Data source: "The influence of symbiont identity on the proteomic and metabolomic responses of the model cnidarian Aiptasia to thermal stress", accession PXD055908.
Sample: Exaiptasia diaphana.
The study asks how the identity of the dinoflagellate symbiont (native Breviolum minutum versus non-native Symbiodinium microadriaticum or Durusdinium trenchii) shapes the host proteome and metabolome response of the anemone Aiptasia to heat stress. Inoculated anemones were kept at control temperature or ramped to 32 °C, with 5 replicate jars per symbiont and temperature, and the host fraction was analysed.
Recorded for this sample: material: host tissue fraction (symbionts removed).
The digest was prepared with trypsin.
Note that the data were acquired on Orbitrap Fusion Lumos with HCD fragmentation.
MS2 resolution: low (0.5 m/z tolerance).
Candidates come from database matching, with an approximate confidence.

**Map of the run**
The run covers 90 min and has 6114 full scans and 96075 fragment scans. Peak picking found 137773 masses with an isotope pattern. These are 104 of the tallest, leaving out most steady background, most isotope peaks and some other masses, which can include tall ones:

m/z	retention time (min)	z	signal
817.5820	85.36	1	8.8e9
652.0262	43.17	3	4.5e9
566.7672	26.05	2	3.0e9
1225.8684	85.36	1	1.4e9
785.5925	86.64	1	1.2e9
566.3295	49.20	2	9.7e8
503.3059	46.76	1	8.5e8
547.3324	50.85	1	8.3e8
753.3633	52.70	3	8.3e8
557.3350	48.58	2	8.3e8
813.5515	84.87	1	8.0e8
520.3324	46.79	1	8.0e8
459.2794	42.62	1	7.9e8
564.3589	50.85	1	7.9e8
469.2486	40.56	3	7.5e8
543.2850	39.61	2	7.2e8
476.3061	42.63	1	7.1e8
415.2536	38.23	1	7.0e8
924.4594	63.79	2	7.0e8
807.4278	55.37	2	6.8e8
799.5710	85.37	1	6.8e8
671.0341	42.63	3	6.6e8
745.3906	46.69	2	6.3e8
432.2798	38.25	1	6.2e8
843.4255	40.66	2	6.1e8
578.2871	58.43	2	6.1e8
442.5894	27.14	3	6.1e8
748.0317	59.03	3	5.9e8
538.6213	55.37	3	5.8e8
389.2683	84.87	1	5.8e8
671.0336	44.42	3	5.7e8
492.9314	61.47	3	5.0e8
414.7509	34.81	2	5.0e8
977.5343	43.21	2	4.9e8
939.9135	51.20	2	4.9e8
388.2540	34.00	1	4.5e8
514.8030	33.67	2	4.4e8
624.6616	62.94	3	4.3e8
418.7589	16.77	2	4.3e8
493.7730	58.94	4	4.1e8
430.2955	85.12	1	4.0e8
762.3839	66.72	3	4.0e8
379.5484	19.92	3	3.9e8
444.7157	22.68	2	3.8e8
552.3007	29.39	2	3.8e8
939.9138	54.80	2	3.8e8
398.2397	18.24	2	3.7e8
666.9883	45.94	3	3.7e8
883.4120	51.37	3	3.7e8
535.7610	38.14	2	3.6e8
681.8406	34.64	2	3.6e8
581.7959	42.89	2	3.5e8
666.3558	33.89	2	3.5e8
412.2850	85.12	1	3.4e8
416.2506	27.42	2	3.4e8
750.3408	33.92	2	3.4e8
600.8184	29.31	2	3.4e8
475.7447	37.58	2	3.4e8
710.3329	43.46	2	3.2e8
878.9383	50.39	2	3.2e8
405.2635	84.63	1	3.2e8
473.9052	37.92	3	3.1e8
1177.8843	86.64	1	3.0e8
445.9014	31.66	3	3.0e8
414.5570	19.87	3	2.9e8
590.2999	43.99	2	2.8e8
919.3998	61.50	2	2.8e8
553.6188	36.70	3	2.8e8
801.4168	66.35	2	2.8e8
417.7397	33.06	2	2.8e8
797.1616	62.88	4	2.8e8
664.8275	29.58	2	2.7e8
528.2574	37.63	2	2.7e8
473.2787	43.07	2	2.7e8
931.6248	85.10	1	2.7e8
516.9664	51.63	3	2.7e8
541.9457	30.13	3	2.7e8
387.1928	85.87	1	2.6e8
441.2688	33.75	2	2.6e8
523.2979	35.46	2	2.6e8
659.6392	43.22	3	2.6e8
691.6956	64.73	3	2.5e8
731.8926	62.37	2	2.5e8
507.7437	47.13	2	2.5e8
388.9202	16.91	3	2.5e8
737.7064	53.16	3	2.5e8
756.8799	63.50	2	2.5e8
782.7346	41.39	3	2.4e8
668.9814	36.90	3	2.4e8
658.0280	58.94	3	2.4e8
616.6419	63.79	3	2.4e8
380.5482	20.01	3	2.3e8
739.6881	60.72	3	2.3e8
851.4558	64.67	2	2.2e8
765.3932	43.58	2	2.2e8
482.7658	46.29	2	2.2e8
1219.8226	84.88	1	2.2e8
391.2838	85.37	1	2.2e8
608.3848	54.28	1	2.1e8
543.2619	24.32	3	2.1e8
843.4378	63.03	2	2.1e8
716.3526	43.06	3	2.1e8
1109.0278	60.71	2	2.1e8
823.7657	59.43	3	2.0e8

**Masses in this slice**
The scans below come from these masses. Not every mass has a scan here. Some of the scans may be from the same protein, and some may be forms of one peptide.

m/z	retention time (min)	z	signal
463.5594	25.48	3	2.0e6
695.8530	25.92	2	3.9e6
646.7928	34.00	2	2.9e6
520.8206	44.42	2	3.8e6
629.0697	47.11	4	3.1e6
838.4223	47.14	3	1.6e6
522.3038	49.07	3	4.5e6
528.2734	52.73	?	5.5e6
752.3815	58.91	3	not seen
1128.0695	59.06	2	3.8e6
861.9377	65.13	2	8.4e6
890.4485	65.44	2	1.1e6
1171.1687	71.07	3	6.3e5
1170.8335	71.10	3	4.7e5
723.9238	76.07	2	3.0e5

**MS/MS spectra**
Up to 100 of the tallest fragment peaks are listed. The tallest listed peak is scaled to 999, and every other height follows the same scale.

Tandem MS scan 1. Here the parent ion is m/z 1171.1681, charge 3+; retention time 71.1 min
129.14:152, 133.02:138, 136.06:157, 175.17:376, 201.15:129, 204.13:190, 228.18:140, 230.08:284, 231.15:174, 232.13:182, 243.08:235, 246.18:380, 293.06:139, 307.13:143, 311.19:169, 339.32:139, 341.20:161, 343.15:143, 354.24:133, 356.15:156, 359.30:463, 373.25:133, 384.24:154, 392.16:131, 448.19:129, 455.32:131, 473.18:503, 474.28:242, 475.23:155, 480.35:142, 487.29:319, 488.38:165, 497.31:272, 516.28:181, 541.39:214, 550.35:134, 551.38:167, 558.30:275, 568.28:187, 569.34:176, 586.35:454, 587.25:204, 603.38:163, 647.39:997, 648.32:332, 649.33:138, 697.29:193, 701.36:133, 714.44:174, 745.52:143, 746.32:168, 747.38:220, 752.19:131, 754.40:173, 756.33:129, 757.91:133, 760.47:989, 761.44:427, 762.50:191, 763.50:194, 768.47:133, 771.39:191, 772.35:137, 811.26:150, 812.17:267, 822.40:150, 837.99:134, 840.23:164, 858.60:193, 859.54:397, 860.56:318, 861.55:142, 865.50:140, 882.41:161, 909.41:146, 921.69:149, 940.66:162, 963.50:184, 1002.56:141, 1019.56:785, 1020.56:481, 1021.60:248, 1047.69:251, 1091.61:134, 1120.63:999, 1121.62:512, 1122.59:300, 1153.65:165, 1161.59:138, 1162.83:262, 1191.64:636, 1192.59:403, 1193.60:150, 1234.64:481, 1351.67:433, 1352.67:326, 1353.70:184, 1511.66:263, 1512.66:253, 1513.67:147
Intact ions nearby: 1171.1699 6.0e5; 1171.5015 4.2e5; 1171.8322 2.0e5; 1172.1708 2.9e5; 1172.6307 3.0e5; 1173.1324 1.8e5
Suggested sequence: TEQNIQGSLM(ox)DDYC(cam)VTQC(cam)C(cam)ATC(cam)VLC(cam)QLAR at M+1, confident, 99%
From: Uncharacterized protein (A0A913X643)
Assignments: y(9) = 1120.63; y(5) = 647.39; y(6) = 760.47; y(8) = 1019.56; y(10) = 1191.64; y(9) M+1 = 1121.62; b(4) = 473.18; y(8) M+1 = 1020.56; y(3) = 359.30; b(5) = 586.35; y(11) = 1351.67; y(6) M+1 = 761.44; y(10) M+1 = 1192.59; y(7) = 859.54; y(2) = 246.18; y(1) = 175.17; y(5) M+1 = 648.32; y(11) M+1 = 1352.67; y(4) = 487.29; a(5) = 558.30; b(13) or y(12) = 1511.66; b(5) M+1 = 587.25; b(7) = 771.39; b(5)-H2O = 568.28; b(6) = 714.44; b(7)-NH3 = 754.40; b(3)-H2O or y(3)-H2O = 341.20; imm(Y) = 136.06; y(8)-NH3 = 1002.56; y(2)-H2O = 228.18

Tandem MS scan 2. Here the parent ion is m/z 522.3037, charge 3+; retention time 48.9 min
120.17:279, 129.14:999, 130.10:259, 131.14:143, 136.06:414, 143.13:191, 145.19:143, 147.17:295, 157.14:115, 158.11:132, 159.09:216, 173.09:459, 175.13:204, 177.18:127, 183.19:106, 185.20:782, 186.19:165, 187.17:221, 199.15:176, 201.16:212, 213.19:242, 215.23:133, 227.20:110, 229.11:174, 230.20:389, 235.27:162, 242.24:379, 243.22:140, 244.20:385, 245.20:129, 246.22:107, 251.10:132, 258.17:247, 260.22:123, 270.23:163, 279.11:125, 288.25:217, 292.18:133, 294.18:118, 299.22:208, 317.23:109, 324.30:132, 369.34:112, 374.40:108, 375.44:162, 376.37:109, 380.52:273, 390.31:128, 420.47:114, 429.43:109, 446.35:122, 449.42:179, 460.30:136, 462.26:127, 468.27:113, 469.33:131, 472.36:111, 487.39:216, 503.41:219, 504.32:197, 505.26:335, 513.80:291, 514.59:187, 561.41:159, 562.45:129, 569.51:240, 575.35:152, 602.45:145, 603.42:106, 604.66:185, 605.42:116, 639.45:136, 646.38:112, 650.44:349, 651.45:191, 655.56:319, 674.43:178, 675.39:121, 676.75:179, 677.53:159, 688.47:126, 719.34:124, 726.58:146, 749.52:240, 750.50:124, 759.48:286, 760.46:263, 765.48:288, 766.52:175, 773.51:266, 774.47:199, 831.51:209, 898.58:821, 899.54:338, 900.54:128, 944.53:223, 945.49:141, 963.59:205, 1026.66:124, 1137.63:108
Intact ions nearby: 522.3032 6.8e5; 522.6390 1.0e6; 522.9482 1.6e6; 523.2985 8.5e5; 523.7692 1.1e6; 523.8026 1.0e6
Suggested sequence: LVYYKPILDEAIK, confident, 99%
From: Acyl-CoA synthetase short-chain family member 3, mitochondrial (A0A913WRD6)
Assignments: y(1)-H2O = 129.14; y(8) = 898.58; a(2) = 185.20; imm(Y) = 136.06; y(2)-H2O = 242.24; b(5)-NH3 = 650.44; y(8) M+1 = 899.54; y(1) = 147.17; y(9)++ = 513.80; b(2) = 213.19; b(5)-NH3 M+1 = 651.45; y(5) = 575.35; y(12)++ = 726.58; y(4) = 460.30; y(6) = 688.47; y(9) = 1026.66; y(2) = 260.22

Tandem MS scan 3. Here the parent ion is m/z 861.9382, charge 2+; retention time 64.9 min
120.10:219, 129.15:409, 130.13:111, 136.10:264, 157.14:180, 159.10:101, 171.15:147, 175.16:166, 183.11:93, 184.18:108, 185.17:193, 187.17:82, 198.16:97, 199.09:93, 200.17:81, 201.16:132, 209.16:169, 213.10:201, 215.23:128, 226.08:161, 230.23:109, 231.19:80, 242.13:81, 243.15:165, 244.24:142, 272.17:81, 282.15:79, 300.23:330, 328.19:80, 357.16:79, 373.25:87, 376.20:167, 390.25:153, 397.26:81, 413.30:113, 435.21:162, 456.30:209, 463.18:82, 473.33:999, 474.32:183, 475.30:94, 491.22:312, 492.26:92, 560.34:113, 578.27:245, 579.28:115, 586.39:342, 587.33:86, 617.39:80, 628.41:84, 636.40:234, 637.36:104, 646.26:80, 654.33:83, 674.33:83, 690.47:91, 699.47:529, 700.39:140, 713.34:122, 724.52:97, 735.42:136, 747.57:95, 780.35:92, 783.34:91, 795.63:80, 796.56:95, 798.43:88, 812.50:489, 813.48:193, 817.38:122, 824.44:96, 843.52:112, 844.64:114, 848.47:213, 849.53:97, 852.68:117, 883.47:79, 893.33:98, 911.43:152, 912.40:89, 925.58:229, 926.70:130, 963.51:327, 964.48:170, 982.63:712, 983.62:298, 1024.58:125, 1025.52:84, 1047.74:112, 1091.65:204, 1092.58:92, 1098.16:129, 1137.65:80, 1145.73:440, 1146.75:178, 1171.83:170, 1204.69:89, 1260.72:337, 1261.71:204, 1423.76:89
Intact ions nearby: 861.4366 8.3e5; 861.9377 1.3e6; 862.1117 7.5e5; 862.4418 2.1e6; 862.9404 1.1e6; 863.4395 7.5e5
Suggested sequence: SPDYDYGLILLPGSGR, confident, 99%
From: Serine protease (A0A913Y9M2)
Assignments: y(5) = 473.33; y(10) = 982.63; y(7) = 699.47; y(8) = 812.50; y(11) = 1145.73; y(6) = 586.39; y(12) = 1260.72; b(3) = 300.23; y(10) M+1 = 983.62; imm(Y) = 136.10; b(5) = 578.27; y(9) = 925.58; y(5)-NH3 = 456.30; y(12) M+1 = 1261.71; y(8) M+1 = 813.48; b(2) = 185.17; y(5) M+1 = 474.32; a(2) or y(1)-H2O = 157.14; y(11) M+1 = 1146.75; y(4) = 376.20; y(1) = 175.16; a(4) = 435.21; b(8) = 911.43; y(7) M+1 = 700.39; y(9) M+1 = 926.70; b(9) = 1024.58; a(6) = 713.34; b(5) M+1 = 579.28; b(5)-H2O = 560.34; b(8)-H2O = 893.33; b(7)-H2O = 780.35; b(8) M+1 = 912.40; y(13) = 1423.76; b(7) = 798.43; y(6) M+1 = 587.33; b(9) M+1 = 1025.52; b(4) = 463.18; a(3) = 272.17; b(10) = 1137.65; a(8) = 883.47; b(3)-H2O = 282.15

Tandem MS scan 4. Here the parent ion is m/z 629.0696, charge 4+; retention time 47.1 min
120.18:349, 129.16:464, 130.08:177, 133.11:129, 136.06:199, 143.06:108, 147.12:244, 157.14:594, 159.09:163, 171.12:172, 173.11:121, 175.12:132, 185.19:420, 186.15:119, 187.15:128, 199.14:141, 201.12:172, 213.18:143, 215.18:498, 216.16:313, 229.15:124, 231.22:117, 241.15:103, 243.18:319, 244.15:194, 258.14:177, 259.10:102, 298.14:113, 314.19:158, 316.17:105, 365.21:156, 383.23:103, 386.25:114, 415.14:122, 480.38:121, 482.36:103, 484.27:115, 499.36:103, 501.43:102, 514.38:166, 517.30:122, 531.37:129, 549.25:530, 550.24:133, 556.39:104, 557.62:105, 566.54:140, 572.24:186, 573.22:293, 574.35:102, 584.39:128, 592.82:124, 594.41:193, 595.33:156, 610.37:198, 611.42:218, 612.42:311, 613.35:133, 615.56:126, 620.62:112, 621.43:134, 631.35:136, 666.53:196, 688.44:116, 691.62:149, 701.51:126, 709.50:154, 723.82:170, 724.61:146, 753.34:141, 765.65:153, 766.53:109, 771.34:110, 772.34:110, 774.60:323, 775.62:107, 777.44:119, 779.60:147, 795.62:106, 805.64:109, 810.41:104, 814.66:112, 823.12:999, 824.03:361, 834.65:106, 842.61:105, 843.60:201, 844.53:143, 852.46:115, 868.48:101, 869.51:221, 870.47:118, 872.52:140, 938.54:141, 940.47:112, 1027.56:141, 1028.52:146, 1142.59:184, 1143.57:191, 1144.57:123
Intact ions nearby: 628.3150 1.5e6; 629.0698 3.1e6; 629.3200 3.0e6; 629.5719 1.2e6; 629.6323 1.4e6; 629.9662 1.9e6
Suggested sequence: ALEEGISKPSFVIDSAC(cam)VGYKDK, confident, 98%
From: Acyl-CoA synthetase short-chain family member 3, mitochondrial (A0A913WRD6)
Assignments: b(16)++ = 823.12; a(2) = 157.14; y(1)-H2O = 129.16; b(2) = 185.19; imm(F) = 120.18; y(1) = 147.12; y(7) = 869.51; y(15)++ = 843.60; imm(Y) = 136.06; y(5) = 610.37; y(10) = 1142.59; b(3) = 314.19; y(6) = 709.50; y(9) = 1027.56; y(7) M+1 = 870.47; y(7)-NH3 = 852.46; y(8) = 940.47

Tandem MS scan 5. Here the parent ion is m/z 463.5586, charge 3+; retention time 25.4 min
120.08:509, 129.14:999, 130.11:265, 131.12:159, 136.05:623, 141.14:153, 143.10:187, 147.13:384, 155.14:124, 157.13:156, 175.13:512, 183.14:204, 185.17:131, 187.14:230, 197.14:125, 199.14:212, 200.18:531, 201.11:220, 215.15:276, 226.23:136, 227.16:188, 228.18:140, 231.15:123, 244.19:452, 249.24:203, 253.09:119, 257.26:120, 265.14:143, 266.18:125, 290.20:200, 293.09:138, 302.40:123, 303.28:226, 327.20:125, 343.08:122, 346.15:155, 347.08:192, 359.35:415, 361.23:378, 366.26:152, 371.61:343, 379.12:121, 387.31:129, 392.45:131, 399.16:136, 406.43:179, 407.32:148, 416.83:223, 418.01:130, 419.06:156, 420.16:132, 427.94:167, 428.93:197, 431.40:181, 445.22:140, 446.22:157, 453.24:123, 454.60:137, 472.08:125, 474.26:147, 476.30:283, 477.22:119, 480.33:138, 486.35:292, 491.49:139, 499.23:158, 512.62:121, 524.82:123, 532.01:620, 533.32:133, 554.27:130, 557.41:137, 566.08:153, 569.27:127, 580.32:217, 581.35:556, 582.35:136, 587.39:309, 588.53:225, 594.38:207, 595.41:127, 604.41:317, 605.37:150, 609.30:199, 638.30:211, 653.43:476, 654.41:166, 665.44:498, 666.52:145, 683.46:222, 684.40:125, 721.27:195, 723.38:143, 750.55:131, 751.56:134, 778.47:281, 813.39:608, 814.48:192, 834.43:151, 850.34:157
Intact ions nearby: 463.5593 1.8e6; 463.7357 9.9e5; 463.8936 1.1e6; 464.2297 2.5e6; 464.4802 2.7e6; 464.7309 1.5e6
Suggested sequence: NLVDDDIKDGER, confident, 99%
From: Coatomer subunit beta' (A0A913Y2X6)
Assignments: y(9)++ = 532.01; y(10)++ = 581.35; a(2) = 200.18; y(1) = 175.13; y(6)++ = 359.35; y(3) = 361.23; y(5) = 604.41; y(4) = 476.30; y(7)++ = 416.83; y(5) M+1 = 605.37; y(8)++ = 474.26; b(5) = 557.41; b(3) = 327.20; y(4) M+1 = 477.22

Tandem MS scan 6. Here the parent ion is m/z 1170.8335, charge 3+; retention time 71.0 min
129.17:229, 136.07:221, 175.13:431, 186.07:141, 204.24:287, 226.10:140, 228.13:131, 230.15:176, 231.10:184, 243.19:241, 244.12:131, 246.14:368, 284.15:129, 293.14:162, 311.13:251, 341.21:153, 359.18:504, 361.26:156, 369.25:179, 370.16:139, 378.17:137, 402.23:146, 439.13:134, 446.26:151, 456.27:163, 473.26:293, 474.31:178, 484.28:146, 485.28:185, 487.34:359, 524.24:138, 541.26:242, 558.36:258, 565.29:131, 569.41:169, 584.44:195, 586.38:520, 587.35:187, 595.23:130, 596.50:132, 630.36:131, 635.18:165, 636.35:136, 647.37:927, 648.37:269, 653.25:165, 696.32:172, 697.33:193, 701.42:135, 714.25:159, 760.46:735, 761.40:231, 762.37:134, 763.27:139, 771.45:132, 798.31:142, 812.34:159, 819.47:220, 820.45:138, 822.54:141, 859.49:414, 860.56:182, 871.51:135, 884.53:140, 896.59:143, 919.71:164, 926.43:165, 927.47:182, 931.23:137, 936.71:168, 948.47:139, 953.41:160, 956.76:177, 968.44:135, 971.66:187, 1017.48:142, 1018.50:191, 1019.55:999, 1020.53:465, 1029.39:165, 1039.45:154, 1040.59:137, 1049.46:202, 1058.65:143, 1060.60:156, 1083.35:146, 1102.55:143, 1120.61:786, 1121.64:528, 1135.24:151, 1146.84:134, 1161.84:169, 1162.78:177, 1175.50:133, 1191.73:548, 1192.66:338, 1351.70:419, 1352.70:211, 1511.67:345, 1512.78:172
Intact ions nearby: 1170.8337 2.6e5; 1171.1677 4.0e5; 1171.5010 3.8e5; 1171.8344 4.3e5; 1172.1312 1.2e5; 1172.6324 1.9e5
Suggested sequence: TEQNIQGSLM(ox)DDYC(cam)VTQC(cam)C(cam)ATC(cam)VLC(cam)QLAR, confident, 99%
From: Uncharacterized protein (A0A913X643)
Assignments: y(8) = 1019.55; y(5) = 647.37; y(9) = 1120.61; y(6) = 760.46; y(10) = 1191.73; y(9) M+1 = 1121.64; b(5) = 586.38; b(3) or y(3) = 359.18; y(8) M+1 = 1020.53; y(1) = 175.13; y(11) = 1351.70; y(7) = 859.49; y(2) = 246.14; y(4) = 487.34; y(12) or b(13) = 1511.67; y(10) M+1 = 1192.66; b(4) = 473.26; y(5) M+1 = 648.37; a(5) = 558.36; y(6) M+1 = 761.40; imm(Y) = 136.07; y(11) M+1 = 1352.70; b(6)-NH3 = 697.33; b(5) M+1 = 587.35; b(9) = 971.66; b(2) = 231.10; b(16)-H2O++ = 927.47; y(7) M+1 = 860.56; b(6)-H2O = 696.32; b(16)++ = 936.71; b(3)-H2O or y(3)-H2O = 341.21; y(9)-H2O = 1102.55; b(7) = 771.45; y(10)++ = 596.50; y(5)-NH3 = 630.36

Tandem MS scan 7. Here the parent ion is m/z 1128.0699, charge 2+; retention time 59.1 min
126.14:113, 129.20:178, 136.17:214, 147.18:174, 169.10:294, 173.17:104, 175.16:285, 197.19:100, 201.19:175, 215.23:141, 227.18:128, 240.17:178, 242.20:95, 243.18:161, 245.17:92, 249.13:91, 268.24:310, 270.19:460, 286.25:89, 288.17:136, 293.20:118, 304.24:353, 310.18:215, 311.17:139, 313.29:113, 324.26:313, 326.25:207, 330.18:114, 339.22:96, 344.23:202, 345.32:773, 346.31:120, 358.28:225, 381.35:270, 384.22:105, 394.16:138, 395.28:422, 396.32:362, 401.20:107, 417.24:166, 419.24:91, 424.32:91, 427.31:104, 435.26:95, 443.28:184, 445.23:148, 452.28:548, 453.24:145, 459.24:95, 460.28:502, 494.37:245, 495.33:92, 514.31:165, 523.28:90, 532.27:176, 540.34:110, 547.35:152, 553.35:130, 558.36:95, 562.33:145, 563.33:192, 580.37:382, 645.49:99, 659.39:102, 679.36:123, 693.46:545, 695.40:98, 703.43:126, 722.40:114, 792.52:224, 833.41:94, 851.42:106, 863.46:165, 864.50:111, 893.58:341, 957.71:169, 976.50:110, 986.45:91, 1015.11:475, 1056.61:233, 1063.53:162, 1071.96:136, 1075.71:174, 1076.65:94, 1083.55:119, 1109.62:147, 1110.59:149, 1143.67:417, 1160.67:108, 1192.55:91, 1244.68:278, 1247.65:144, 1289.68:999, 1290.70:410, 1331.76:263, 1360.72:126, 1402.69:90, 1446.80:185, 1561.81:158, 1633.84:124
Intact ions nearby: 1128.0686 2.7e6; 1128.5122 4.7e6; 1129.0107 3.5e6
Suggested sequence: (ac)-ALPAVQGSSLPESIC(cam)GVKDER, confident, 99%
From: Serine protease (A0A913Y9M2)
Assignments: y(11) = 1289.68; y(19)++ = 1015.11; b(4) = 395.28; y(11) M+1 = 1290.70; y(2) = 304.24; b(3) = 324.26; y(1) = 175.16; b(5) = 494.37; y(7) = 863.46; y(9) = 1063.53; y(4) = 547.35; b(2) = 227.18; y(6) = 703.43; y(15) = 1633.84; b(7) = 679.36; y(7) M+1 = 864.50; y(8) = 976.50; y(3)-H2O = 401.20; y(11)++ = 645.49; b(5) M+1 = 495.33; y(3) = 419.24; y(10) = 1192.55; y(12) = 1402.69; y(2)-H2O = 286.25

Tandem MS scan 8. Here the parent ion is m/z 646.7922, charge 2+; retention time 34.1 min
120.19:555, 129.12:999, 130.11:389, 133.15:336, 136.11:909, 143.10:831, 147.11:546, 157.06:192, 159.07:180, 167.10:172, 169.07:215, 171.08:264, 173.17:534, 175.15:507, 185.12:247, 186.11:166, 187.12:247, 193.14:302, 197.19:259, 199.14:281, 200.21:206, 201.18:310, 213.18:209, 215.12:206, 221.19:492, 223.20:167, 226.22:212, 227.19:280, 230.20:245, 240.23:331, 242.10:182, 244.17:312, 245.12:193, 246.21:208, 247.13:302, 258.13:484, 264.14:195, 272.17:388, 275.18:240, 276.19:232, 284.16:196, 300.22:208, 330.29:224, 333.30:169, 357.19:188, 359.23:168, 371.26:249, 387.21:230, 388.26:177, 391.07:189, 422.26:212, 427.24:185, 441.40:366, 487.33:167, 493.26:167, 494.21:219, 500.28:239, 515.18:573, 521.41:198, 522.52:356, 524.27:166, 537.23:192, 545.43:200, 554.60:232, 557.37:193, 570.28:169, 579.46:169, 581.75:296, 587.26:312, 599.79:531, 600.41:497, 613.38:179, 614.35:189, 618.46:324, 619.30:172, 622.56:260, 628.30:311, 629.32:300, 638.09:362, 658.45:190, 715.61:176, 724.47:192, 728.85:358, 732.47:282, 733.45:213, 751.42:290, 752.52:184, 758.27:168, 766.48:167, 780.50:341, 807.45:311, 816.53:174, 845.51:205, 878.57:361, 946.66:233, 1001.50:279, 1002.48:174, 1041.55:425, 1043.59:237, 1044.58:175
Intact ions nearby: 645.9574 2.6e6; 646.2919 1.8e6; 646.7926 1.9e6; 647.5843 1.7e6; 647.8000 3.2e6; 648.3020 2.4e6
Suggested sequence: QYSYEEAFQK, fairly confident, 90%
From: Acyl-CoA synthetase short-chain family member 3, mitochondrial (A0A913WRD6)
Assignments: y(1)-H2O = 129.12; imm(Y) = 136.11; imm(F) = 120.19; y(1) = 147.11; precursor-H2O++ = 638.09; y(6) = 751.42; y(8) = 1001.50; y(2) or b(2)-NH3 = 275.18; y(3) = 422.26; a(2) = 264.14; y(6) M+1 = 752.52; y(8) M+1 = 1002.48; y(4) = 493.26; b(4)-H2O = 524.27

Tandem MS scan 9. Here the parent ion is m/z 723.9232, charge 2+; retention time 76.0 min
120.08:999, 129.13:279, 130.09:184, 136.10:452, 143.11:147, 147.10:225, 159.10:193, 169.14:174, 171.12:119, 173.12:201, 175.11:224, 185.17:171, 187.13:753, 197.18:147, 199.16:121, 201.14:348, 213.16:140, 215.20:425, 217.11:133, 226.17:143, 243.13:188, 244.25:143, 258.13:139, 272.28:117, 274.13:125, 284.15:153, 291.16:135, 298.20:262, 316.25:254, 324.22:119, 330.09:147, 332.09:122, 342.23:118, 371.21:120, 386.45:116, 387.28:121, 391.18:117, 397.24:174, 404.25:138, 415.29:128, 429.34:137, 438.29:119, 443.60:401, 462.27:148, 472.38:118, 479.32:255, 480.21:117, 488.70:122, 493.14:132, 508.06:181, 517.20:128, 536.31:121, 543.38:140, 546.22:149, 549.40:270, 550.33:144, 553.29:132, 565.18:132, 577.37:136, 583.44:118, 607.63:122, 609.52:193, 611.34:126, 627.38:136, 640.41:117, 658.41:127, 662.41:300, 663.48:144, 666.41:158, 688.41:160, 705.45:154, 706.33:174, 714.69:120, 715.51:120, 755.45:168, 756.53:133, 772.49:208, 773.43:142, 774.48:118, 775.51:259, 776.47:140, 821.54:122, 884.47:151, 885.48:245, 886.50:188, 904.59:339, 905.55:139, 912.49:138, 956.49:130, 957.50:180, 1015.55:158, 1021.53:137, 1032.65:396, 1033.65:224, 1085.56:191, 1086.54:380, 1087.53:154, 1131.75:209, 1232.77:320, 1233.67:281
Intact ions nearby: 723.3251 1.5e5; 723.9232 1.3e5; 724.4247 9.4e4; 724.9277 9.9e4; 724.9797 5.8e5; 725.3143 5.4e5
Suggested sequence: TITVQEILSTLTK, confident, 99%
From: EGF-like domain-containing protein (A0A913X0I0)
Assignments: a(2) = 187.13; b(2) = 215.20; y(9) = 1032.65; b(10) = 1086.54; y(8) = 904.59; y(11) = 1232.77; y(6) = 662.41; y(11) M+1 = 1233.67; y(1)-H2O = 129.13; y(5) = 549.40; b(3)-H2O = 298.20; y(7) = 775.51; b(3) = 316.25; y(1) = 147.10; y(9) M+1 = 1033.65; y(10) = 1131.75; b(4)-H2O = 397.24; b(10) M+1 = 1087.53; y(4) = 462.27; b(2)-H2O = 197.18; y(6) M+1 = 663.48; b(5) = 543.38; y(7) M+1 = 776.47; y(8) M+1 = 905.55; b(4) = 415.29; a(4) = 387.28

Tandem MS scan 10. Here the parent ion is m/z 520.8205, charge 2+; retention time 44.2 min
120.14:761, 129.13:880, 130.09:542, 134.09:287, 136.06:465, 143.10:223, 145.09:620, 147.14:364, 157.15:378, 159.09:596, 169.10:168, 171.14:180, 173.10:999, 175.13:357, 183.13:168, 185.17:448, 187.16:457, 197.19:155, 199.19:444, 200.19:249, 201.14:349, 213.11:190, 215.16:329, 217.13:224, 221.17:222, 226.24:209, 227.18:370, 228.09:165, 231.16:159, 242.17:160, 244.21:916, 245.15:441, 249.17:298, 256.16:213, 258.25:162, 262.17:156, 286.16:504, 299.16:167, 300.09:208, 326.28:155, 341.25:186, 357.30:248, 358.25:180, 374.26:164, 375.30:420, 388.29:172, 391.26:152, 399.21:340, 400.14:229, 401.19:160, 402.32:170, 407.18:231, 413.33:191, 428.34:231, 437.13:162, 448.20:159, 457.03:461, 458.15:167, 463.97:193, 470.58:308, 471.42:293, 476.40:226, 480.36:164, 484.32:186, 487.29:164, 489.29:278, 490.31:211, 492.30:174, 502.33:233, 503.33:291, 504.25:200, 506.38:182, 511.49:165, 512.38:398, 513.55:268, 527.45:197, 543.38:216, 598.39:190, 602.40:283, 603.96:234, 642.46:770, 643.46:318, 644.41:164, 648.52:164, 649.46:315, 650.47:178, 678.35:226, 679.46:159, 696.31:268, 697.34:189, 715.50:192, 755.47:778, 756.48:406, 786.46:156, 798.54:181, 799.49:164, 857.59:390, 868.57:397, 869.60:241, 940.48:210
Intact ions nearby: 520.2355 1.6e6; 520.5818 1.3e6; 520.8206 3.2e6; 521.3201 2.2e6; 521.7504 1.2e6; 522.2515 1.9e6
Suggested sequence: TAIIVDALPK, confident, 99%
From: Acyl-CoA synthetase short-chain family member 3, mitochondrial (A0A913WRD6)
Assignments: b(2) = 173.10; y(2) = 244.21; y(1)-H2O = 129.13; y(7) = 755.47; y(6) = 642.46; a(2) = 145.09; b(3) = 286.16; y(7) M+1 = 756.48; y(8) = 868.57; y(1) = 147.14; b(4) = 399.21; y(6) M+1 = 643.46; y(9)++ = 470.58; y(3) = 357.30; y(8) M+1 = 869.60; y(4) = 428.34; y(5) = 543.38; b(5)-H2O = 480.36; a(3) = 258.25

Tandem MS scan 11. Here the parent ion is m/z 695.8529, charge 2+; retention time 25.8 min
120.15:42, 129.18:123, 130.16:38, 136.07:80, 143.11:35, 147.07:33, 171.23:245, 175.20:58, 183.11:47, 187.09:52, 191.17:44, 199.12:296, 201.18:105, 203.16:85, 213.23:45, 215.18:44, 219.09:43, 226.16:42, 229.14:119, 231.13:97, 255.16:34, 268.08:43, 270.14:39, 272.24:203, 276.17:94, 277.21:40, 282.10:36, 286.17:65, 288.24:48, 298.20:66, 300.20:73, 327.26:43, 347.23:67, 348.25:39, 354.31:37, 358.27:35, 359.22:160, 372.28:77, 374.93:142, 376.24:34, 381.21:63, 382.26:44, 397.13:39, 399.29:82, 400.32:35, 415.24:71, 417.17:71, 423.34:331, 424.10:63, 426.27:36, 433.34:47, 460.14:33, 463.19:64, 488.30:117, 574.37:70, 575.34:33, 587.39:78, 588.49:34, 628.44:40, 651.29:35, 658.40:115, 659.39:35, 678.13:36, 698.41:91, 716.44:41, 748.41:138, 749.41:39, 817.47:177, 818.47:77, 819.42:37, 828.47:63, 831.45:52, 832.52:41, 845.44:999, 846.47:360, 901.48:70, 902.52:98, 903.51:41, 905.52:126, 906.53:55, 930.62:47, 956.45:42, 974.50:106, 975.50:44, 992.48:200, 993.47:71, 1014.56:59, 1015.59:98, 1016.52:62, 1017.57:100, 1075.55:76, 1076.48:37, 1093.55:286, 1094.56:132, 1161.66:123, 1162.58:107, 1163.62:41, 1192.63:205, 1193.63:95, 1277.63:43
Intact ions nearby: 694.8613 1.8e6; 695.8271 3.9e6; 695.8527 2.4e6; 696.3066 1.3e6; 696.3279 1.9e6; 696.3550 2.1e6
Suggested sequence: VVVTSSC(cam)GIEPSR, confident, 98%
From: Acyl-CoA synthetase short-chain family member 3, mitochondrial (A0A913WRD6)
Assignments: b(2) = 199.12; y(10) = 1093.55; a(2) = 171.23; y(11) = 1192.63; y(9) = 992.48; y(3) = 359.22; y(10) M+1 = 1094.56; y(8) = 905.52; y(4) = 488.30; y(6) = 658.40; y(9)-H2O = 974.50; y(11) M+1 = 1193.63; b(4) = 399.29; y(10)-H2O = 1075.55; y(9) M+1 = 993.47; b(3) = 298.20; b(4)-H2O = 381.21; b(10)-H2O = 1014.56; y(1) = 175.20; y(8) M+1 = 906.53; b(9) = 903.51; y(6) M+1 = 659.39

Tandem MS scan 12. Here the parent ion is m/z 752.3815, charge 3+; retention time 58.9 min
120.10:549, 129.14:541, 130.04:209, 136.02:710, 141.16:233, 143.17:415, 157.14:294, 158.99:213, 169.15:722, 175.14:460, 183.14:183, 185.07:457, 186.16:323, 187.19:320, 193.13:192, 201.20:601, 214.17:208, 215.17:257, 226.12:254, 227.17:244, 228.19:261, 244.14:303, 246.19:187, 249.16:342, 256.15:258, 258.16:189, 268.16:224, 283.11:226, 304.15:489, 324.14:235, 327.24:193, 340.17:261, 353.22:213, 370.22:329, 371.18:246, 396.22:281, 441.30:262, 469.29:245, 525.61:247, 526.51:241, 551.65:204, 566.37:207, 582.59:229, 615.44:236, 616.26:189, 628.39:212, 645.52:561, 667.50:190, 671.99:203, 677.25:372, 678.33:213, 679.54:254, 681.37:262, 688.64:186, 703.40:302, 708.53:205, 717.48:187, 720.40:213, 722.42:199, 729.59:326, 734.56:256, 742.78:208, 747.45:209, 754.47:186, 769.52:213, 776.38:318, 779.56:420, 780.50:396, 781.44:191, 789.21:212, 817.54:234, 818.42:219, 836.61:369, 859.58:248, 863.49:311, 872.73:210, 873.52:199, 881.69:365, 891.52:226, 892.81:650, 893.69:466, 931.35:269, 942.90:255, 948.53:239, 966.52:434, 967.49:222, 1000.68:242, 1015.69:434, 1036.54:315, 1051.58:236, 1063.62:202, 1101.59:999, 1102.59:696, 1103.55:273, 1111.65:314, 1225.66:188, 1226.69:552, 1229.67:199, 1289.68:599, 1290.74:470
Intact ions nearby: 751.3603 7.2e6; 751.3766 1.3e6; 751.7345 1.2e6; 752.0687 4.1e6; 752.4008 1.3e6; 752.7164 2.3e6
The same neutral mass as scan 7, at another charge and at about the same time. The peaks in common include that scan's b(3), b(7), y(1), y(2), y(6), y(7), y(11) and y(11)++.
Suggested sequence: (ac)-ALPAVQGSSLPESIC(cam)GVKDER, confident, 99%
From: Serine protease (A0A913Y9M2)
Assignments: y(11) = 1289.68; y(11)++ = 645.52; y(2) = 304.15; y(11) M+1 = 1290.74; y(1) = 175.14; b(10) or y(18)++ = 966.52; y(19)+++ = 677.25; y(16)++ = 881.69; y(7) = 863.49; y(6) = 703.40; y(1)-H2O = 157.14; y(17)++ = 931.35; b(7) = 679.54; b(10)-H2O = 948.53; b(3) = 324.14; y(15)++ = 817.54; y(5)-H2O = 628.39; y(14)++ = 789.21; y(9) or b(11) = 1063.62

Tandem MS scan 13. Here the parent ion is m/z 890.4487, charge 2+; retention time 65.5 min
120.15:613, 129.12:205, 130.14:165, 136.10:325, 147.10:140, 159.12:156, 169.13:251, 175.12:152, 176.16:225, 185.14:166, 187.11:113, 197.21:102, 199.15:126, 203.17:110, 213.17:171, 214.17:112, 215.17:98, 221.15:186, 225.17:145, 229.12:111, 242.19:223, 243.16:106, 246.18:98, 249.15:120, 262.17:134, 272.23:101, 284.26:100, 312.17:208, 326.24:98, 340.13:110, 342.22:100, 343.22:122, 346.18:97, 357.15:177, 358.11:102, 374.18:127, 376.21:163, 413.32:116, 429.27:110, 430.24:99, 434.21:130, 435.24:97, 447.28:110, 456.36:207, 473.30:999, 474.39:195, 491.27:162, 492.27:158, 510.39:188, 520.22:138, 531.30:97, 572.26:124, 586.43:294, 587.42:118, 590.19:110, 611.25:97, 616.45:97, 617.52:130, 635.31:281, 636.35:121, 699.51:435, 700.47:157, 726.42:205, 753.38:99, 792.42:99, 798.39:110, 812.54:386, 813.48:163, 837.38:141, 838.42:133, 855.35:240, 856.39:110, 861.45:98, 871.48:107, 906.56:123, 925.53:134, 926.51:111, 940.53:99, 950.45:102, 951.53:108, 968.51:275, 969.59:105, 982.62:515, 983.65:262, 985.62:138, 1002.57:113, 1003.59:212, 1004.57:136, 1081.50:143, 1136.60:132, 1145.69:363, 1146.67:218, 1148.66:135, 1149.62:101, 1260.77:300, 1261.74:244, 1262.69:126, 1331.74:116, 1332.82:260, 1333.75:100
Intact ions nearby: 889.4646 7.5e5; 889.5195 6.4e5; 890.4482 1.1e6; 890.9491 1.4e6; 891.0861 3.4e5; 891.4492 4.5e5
Compared with scan 3, the neutral mass is about 57.02 Da heavier. The peaks in common include that scan's y(5), y(6), y(7), y(8), y(9), y(10), y(11) and y(12). Shifted by that mass: that scan's b(2) to 242.19, b(3) to 357.15, b(4) to 520.22, b(5) to 635.31, b(7) to 855.35.
Suggested sequence: (cam)-SPDYDYGLILLPGSGR, tentative, 55% or SPD(cam)YDYGLILLPGSGR, doubtful, 10%
From: Serine protease (A0A913Y9M2), if the peptide is right
Assignments for the first candidate: y(5) = 473.30; y(10) = 982.62; y(7) = 699.51; y(8) = 812.54; y(11) = 1145.69; imm(Y) = 136.10; y(12) = 1260.77; y(6) = 586.43; b(5) = 635.31; b(8) = 968.51; y(10) M+1 = 983.65; y(12) M+1 = 1261.74; b(7) = 855.35; b(2) = 242.19; y(11) M+1 = 1146.67; y(5) M+1 = 474.39; b(3) = 357.15; y(8) M+1 = 813.48; y(4) = 376.21; y(7) M+1 = 700.47; y(1) = 175.12; b(9) = 1081.50; b(7)-H2O = 837.38; b(4) = 520.22; y(9) = 925.53; b(5) M+1 = 636.35; y(6) M+1 = 587.42; b(7) M+1 = 856.39; b(6) = 798.39; b(8) M+1 = 969.59; b(8)-H2O = 950.45

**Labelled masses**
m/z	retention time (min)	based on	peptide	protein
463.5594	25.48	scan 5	NLVDDDIKDGER	Coatomer subunit beta' (A0A913Y2X6)
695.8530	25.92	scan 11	VVVTSSC(cam)GIEPSR	Acyl-CoA synthetase short-chain family member 3, mitochondrial (A0A913WRD6)
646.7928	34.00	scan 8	QYSYEEAFQK	Acyl-CoA synthetase short-chain family member 3, mitochondrial (A0A913WRD6)
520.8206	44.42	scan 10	TAIIVDALPK	Acyl-CoA synthetase short-chain family member 3, mitochondrial (A0A913WRD6)
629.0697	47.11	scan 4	ALEEGISKPSFVIDSAC(cam)VGYKDK	Acyl-CoA synthetase short-chain family member 3, mitochondrial (A0A913WRD6)
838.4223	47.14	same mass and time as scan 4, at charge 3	ALEEGISKPSFVIDSAC(cam)VGYKDK	Acyl-CoA synthetase short-chain family member 3, mitochondrial (A0A913WRD6)
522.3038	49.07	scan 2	LVYYKPILDEAIK	Acyl-CoA synthetase short-chain family member 3, mitochondrial (A0A913WRD6)
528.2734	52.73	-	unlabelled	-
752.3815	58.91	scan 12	(ac)-ALPAVQGSSLPESIC(cam)GVKDER	Serine protease (A0A913Y9M2)
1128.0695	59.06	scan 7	(ac)-ALPAVQGSSLPESIC(cam)GVKDER	Serine protease (A0A913Y9M2)
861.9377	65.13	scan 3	SPDYDYGLILLPGSGR	Serine protease (A0A913Y9M2)
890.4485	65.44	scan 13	(cam)-SPDYDYGLILLPGSGR (uncertain)	Serine protease (A0A913Y9M2), if the peptide is right
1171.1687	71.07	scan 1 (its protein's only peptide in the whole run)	TEQNIQGSLM(ox)DDYC(cam)VTQC(cam)C(cam)ATC(cam)VLC(cam)QLAR at M+1	Uncharacterized protein (A0A913X643) (rests on one peptide)
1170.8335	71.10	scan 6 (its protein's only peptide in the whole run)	TEQNIQGSLM(ox)DDYC(cam)VTQC(cam)C(cam)ATC(cam)VLC(cam)QLAR	Uncharacterized protein (A0A913X643) (rests on one peptide)
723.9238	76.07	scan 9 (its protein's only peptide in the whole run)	TITVQEILSTLTK	EGF-like domain-containing protein (A0A913X0I0) (rests on one peptide)

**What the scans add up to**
- Scans 2, 4, 8, 10 and 11: 5 peptides of Acyl-CoA synthetase short-chain family member 3, mitochondrial (A0A913WRD6). These scans cover residues 48-57, 207-232, 558-580 and 623-632 of its 680 residues.
- Scans 3, 7 and 12: 2 peptides of Serine protease (A0A913Y9M2). These scans cover residues 2-22 and 111-126 of its 403 residues. Scan 13 may belong here too.